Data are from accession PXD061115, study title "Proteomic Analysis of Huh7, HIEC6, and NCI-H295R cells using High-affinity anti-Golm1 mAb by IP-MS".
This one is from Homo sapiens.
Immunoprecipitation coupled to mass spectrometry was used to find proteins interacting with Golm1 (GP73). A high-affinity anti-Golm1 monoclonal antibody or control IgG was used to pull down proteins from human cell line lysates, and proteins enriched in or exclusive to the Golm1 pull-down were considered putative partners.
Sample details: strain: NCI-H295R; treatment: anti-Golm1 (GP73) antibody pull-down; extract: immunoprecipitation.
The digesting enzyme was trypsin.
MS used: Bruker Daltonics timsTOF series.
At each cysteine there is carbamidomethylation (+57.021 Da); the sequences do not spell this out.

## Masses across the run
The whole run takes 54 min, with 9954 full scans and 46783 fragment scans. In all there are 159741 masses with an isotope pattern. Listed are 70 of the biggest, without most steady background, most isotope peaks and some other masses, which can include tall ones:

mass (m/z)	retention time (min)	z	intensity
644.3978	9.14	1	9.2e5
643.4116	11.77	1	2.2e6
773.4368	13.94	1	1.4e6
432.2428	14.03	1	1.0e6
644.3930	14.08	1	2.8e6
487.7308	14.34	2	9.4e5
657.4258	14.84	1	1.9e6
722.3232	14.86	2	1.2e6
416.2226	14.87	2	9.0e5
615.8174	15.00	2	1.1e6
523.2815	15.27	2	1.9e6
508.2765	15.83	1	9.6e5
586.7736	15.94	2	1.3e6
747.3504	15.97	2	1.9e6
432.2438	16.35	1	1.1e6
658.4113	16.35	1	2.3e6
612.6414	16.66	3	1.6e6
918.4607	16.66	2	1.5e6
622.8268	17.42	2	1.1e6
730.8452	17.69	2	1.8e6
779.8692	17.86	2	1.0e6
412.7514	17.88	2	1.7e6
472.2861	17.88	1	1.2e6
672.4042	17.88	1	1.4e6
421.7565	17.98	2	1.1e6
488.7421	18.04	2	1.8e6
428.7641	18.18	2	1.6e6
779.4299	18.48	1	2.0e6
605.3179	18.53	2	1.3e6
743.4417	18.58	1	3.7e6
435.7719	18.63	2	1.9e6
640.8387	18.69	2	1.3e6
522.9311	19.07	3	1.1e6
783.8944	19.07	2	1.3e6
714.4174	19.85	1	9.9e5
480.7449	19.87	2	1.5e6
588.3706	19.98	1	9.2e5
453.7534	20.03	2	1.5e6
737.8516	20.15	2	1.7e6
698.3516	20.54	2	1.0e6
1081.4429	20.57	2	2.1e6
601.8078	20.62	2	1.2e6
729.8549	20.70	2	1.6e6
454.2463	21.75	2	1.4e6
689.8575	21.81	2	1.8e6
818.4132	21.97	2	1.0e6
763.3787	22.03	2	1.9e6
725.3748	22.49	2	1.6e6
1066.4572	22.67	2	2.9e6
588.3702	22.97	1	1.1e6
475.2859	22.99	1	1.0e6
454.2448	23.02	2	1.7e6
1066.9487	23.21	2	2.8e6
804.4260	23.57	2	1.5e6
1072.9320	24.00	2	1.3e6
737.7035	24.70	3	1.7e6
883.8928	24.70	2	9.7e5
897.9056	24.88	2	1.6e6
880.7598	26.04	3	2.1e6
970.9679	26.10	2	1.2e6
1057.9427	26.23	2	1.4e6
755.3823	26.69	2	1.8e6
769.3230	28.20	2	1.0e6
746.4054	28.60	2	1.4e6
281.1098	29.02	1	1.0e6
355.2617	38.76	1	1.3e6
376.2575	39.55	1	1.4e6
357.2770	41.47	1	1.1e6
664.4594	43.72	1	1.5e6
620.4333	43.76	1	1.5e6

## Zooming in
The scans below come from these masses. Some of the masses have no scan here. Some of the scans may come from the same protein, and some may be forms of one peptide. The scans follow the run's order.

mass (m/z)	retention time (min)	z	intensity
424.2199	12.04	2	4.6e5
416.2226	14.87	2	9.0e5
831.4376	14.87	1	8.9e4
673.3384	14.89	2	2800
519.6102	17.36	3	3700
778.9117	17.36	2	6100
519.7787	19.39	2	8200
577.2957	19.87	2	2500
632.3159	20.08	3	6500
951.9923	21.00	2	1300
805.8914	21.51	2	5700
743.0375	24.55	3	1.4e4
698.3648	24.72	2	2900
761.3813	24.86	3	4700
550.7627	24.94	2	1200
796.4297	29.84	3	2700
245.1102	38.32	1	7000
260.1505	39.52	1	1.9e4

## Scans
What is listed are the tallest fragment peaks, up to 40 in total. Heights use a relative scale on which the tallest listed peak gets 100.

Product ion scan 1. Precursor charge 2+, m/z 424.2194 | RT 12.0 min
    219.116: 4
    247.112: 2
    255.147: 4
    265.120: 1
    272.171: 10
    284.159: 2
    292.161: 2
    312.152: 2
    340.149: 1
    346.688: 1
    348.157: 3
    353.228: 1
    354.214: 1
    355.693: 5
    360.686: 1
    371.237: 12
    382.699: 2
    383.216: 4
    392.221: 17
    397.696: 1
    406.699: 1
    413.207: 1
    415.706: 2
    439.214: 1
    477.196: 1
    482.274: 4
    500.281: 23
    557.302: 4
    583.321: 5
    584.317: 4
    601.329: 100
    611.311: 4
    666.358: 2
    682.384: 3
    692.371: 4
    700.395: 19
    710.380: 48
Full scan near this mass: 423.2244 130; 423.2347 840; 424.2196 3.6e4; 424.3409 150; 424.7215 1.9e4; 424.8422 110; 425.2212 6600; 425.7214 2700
Identified fragments: y_2 (272.171), y_3 (371.237), y_4 (500.281), b_3 (348.157), b_4 (477.196), y_2-NH3 (255.147), y_3-H2O (353.228), y_3-NH3 (354.214), y_4-H2O (482.274), b_3-CH4SO (284.159), parent-CH4SO++ (392.221), parent-NH3++ (415.706)
Top hit: SM(+15.99)LEVPR (70%) / M(+15.99)SLEVPR (25%)
The peaks leave doubt about the order of one residue pair.

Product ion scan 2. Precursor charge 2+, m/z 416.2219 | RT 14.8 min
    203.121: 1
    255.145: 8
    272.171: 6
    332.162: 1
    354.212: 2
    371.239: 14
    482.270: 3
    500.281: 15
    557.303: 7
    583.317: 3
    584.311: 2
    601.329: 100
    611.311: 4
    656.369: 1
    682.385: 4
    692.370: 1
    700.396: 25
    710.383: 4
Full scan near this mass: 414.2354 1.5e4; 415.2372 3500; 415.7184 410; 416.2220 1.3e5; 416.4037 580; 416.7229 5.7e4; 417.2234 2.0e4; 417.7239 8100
Identified fragments: y_2 (272.171), y_3 (371.239), y_4 (500.281), b_3 (332.162), y_2-NH3 (255.145), y_3-NH3 (354.212), y_4-H2O (482.270)
Top hit: SMLEVPR (90%) / MSLEVPR (5%)
The peaks leave doubt about the order of one residue pair.

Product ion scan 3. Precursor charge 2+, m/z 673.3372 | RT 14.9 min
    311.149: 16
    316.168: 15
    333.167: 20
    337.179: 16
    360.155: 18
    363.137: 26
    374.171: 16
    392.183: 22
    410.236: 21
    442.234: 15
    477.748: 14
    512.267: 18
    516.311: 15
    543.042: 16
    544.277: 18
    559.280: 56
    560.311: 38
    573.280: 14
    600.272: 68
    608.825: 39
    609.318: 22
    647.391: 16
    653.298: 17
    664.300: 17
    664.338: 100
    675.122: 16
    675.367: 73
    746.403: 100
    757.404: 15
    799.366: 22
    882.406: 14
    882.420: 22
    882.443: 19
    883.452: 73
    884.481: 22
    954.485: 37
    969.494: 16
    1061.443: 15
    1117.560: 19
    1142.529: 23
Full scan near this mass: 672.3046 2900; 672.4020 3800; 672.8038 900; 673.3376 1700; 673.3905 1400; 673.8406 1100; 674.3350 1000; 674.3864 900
Identified fragments: y_7 (675.367), y_8 (746.403), y_9 (883.452), y_9++ (442.234), y_10 (954.485), y_10++ (477.748), y_11 (1117.560), y_11++ (559.280), y_12++ (608.825), b_3 (392.183), b_5 (600.272), b_8 (799.366), b_11 (1142.529), b_3-H2O (374.171), b_6-H2O (653.298), b_9-H2O (882.406), parent-H2O++ (664.338)
Top hit: EVYAHAGATLEGK (99%)

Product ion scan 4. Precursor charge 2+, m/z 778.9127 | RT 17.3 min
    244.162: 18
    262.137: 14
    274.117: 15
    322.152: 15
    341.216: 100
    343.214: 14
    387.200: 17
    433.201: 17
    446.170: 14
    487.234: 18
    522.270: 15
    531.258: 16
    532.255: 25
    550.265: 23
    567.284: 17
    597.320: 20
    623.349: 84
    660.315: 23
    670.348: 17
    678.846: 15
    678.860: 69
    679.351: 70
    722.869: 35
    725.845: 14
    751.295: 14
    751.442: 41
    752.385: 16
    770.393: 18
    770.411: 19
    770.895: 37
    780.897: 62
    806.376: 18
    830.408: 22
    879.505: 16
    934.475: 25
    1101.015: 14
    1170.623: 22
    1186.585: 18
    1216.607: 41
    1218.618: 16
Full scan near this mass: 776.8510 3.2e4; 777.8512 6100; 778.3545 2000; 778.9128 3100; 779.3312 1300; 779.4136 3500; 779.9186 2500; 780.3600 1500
Identified fragments: y_2 (244.162), y_3 (341.216), y_6 (623.349), y_7 (751.442), y_8 (879.505), y_10 (1170.623), y_11++ (678.860), b_3 (387.200), b_4 (550.265), b_6 (806.376), b_7 (934.475), b_10 (1216.607), y_11-NH3++ (670.348), b_4-H2O (532.255), b_5-H2O (660.315), a_4 (522.270), parent-NH3++ (770.393), internal SW (274.117)
Top hit: LSWYQQKPGQPPK (99%)

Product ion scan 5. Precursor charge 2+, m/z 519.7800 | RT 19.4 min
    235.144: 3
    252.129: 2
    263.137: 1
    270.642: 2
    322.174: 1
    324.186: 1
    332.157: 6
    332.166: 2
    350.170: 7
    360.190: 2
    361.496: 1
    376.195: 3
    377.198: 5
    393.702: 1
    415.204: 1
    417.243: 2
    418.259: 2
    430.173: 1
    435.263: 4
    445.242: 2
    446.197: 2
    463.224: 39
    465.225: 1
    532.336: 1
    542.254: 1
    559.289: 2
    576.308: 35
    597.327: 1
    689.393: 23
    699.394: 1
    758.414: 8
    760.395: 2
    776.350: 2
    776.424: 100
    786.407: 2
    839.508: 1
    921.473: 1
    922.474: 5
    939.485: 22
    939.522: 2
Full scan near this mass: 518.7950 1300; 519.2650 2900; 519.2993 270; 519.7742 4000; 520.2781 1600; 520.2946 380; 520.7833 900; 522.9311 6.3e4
Identified fragments: y_3 (376.195), y_4 (463.224), y_5 (576.308), y_6 (689.393), y_7 (776.424), y_8 (939.485), b_2 (263.137), b_3 (350.170), y_4-NH3 (446.197), y_7-H2O (758.414), y_8-H2O (921.473), b_3-H2O (332.157), b_4-H2O (445.242), a_2 (235.144), a_3 (322.174)
Top hit: VYSLLSSNR (99%)

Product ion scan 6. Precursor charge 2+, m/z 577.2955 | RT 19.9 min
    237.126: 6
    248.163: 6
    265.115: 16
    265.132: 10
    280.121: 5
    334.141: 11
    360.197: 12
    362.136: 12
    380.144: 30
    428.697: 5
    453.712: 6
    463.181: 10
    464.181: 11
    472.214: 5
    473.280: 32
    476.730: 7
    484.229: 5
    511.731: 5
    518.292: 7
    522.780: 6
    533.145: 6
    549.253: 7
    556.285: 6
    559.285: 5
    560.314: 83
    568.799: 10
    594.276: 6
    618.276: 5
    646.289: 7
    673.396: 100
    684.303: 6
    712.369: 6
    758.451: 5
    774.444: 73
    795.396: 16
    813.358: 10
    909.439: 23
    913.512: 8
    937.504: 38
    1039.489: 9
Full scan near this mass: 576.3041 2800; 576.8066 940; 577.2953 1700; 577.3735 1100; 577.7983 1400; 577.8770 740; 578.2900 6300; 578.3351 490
Identified fragments: y_3 (360.197), y_4 (473.280), y_5 (560.314), y_6 (673.396), y_7 (774.444), y_8 (937.504), b_3 (380.144), b_5 (594.276), b_3-H2O (362.136), b_4-H2O (463.181), internal YT (265.115)
Top hit: TDYTLSIANR (99%)

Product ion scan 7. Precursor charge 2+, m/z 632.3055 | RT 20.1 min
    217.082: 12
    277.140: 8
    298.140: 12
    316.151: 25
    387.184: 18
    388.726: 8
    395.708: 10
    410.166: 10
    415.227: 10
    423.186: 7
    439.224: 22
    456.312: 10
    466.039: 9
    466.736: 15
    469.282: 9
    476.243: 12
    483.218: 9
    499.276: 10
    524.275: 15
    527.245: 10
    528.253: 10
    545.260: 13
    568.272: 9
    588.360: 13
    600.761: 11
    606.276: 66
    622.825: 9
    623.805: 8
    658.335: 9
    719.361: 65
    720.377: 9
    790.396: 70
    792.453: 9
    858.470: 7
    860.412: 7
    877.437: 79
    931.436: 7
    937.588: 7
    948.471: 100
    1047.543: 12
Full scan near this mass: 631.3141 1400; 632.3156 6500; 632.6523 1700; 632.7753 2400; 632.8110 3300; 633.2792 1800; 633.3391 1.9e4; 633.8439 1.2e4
Identified fragments: y_4 (606.276), y_5 (719.361), y_6 (790.396), y_6++ (395.708), y_7 (877.437), y_7++ (439.224), y_8 (948.471), y_9 (1047.543), y_9++ (524.275), b_2 (217.082), b_3 (316.151), b_4 (387.184), b_6 (545.260), b_7 (658.335), y_7-NH3 (860.412), y_8-NH3 (931.436), b_3-H2O (298.140), b_6-H2O (527.245), parent-NH3++ (623.805)
Top hit: DTVASALMYHR (99%)

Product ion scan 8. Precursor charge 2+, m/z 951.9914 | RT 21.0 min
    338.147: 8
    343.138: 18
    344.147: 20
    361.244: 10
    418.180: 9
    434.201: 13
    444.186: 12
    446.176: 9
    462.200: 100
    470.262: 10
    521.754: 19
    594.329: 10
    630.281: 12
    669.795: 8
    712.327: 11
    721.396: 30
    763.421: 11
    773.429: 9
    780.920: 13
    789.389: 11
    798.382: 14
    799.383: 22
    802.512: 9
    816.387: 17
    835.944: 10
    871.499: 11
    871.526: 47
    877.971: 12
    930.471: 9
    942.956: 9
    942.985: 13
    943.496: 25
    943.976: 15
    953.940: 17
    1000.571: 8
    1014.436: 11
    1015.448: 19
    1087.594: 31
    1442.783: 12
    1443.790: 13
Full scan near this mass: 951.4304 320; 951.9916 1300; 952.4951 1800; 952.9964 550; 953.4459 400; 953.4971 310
Identified fragments: y_3 (361.244), y_9 (871.526), y_10 (1000.571), y_11 (1087.594), y_15++ (721.396), y_17++ (835.944), b_4 (462.200), b_6 (630.281), b_8 (816.387), y_16-NH3++ (763.421), y_18-NH3++ (877.971), b_3-H2O (343.138), b_4-H2O (444.186), b_8-H2O (798.382), b_10-H2O (1014.436), b_10-NH3 (1015.448), parent-H2O++ (942.985), parent-NH3++ (943.496)
Top hit: MTQTPASVSEPVGGTVTIK (90%)

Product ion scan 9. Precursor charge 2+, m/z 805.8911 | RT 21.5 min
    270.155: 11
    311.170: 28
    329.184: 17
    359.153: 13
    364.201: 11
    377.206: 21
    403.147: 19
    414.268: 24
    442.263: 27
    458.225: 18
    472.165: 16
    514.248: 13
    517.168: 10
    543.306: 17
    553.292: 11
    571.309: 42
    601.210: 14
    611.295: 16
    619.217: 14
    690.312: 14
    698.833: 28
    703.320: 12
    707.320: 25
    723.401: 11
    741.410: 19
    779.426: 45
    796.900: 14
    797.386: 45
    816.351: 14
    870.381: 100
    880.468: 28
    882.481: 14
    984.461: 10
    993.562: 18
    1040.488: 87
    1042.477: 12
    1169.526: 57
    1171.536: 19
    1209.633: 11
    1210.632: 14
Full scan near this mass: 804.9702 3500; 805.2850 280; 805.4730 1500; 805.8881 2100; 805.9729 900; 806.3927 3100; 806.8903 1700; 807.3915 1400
Identified fragments: y_3 (377.206), y_6 (707.320), y_7 (870.381), y_9 (1040.488), y_10 (1169.526), y_12++ (698.833), b_3 (329.184), b_4 (442.263), b_5 (571.309), b_7 (741.410), y_12-NH3++ (690.312), b_3-H2O (311.170), b_5-H2O (553.292), b_6-NH3 (611.295), b_7-H2O (723.401), a_4 (414.268), parent-H2O++ (796.900), parent-NH3++ (797.386), internal TNLE (458.225)
Top hit: LTNLEGIYNSETEK (99%)

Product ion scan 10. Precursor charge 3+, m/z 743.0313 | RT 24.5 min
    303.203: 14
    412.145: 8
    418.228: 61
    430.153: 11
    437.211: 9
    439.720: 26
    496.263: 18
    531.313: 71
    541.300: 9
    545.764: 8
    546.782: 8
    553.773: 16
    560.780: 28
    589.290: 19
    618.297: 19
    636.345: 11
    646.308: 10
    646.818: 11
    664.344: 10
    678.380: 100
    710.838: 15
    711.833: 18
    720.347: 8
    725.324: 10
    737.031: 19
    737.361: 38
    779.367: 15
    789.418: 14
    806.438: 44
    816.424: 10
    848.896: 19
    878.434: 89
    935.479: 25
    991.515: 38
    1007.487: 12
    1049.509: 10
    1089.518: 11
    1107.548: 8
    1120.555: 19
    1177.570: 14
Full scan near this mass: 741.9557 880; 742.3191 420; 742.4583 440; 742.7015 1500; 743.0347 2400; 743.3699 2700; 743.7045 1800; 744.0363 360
Identified fragments: y_8 (991.515), y_8++ (496.263), y_9 (1120.555), y_9++ (560.780), b_10-H2O (1089.518), parent-H2O+++ (737.031), parent-NH3+++ (737.361)
Top hit: N(+0.98)TM(+15.99)TDSTILLEDVQKMKDK (15%) / NTM(+15.99)TDSTILLEDVQKMKDK via the M+1 peak (15%)
Deamidation and a 13C precursor both add about 1 Da.

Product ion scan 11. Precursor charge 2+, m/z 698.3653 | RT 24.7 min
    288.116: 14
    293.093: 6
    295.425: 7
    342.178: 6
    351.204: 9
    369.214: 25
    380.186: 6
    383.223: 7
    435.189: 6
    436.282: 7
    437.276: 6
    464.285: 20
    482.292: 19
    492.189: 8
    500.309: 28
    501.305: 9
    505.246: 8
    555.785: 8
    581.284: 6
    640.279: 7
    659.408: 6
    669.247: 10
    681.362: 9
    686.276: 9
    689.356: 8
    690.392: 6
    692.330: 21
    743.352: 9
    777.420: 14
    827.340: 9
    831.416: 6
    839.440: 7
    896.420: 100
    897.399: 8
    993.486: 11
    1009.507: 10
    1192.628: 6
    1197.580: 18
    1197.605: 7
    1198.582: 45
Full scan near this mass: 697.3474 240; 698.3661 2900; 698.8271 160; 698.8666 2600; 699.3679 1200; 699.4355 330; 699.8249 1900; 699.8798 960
Identified fragments: y_5 (686.276), y_7 (896.420), y_8 (1009.507), y_9++ (555.785), y_10 (1197.580), b_5 (500.309), b_4-H2O (369.214), b_5-H2O (482.292), parent-H2O++ (689.356), internal PITHQD (692.330)
Top hit: VVSTLPITHQDW (90%)

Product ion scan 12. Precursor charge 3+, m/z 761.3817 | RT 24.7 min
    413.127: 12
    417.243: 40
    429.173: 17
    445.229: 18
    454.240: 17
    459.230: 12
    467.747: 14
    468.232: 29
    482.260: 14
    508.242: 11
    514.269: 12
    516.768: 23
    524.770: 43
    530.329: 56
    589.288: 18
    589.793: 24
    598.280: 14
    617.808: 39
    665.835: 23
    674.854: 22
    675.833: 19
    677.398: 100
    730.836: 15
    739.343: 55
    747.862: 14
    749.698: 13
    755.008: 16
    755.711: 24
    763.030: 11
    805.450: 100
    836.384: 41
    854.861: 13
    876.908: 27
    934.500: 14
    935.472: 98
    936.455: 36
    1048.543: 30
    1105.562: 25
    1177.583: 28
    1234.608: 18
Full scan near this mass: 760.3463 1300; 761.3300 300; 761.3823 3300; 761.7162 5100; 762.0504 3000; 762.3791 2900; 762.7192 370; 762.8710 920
Identified fragments: y_9 (1105.562), b_10 (1048.543), b_10++ (524.770), b_11 (1177.583), b_11++ (589.288), b_12 (1234.608), b_12++ (617.808), parent-NH3+++ (755.711), b_11++ isotope (589.793)
Top hit: GKLFDSTIADEGTWTLEDRK (60%)

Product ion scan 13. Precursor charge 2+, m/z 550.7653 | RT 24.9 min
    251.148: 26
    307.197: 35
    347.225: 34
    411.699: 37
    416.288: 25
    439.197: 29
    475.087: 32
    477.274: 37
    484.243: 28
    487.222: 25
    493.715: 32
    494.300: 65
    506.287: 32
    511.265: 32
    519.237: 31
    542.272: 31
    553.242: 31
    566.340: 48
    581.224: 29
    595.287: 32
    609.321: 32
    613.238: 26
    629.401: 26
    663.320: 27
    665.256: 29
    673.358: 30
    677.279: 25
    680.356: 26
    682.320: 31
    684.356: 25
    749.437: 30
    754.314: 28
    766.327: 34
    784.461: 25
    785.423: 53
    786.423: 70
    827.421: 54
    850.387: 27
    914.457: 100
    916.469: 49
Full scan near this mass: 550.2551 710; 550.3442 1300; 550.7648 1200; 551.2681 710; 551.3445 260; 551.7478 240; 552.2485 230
Identified fragments: y_3 (347.225), y_5 (609.321), y_6 (680.356), b_6 (754.314)
Top hit: YQEAFDISK (35%)

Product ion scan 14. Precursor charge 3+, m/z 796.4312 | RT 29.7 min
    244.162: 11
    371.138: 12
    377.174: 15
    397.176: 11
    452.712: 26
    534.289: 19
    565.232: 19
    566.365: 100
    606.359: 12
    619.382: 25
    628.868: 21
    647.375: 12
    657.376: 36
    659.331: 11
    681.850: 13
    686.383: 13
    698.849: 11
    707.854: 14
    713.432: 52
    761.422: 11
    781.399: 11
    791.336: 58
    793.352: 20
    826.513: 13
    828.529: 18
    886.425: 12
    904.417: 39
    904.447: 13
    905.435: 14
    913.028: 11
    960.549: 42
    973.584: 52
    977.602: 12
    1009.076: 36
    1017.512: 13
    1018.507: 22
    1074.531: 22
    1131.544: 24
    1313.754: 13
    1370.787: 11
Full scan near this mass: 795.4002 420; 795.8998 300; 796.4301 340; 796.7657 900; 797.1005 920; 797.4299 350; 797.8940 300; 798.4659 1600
Identified fragments: none made
Top hit: unknown

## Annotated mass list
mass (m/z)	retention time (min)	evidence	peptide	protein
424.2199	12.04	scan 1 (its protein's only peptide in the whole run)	SM(+15.99)LEVPR (uncertain)	ALPK3 (or a close relative), if the peptide is right (rests on one peptide)
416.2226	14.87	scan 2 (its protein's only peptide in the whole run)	SMLEVPR	ALPK3 (or a close relative) (rests on one peptide)
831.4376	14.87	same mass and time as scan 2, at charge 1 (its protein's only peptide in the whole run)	SMLEVPR	ALPK3 (or a close relative) (rests on one peptide)
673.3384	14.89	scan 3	EVYAHAGATLEGK	KLHL22
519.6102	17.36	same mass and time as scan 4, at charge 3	LSWYQQKPGQPPK	-
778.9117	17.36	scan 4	LSWYQQKPGQPPK	-
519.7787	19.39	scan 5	VYSLLSSNR	KLHL22
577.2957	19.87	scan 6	TDYTLSIANR	SERPINB12
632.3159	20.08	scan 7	DTVASALMYHR	KLHL22
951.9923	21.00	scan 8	MTQTPASVSEPVGGTVTIK	-
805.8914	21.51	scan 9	LTNLEGIYNSETEK	MYO5A
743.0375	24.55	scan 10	N(+0.98)TM(+15.99)TDSTILLEDVQKMKDK (only a guess)	MYO5A, if the peptide is right
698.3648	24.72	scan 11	VVSTLPITHQDW	-
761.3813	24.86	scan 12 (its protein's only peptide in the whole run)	GKLFDSTIADEGTWTLEDRK (uncertain)	NUDCD2, if the peptide is right (rests on one peptide)
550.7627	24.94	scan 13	YQEAFDISK (only a guess)	YWHAQ, if the peptide is right
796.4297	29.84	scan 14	not assigned	-
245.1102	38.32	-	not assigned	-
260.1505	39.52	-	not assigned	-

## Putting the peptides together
- Scans 3, 5 and 7: 3 peptides of Kelch-like protein 22 (KLHL22, Q53GT1). These scans cover residues 196-204, 268-278 and 435-447 of its 634 residues.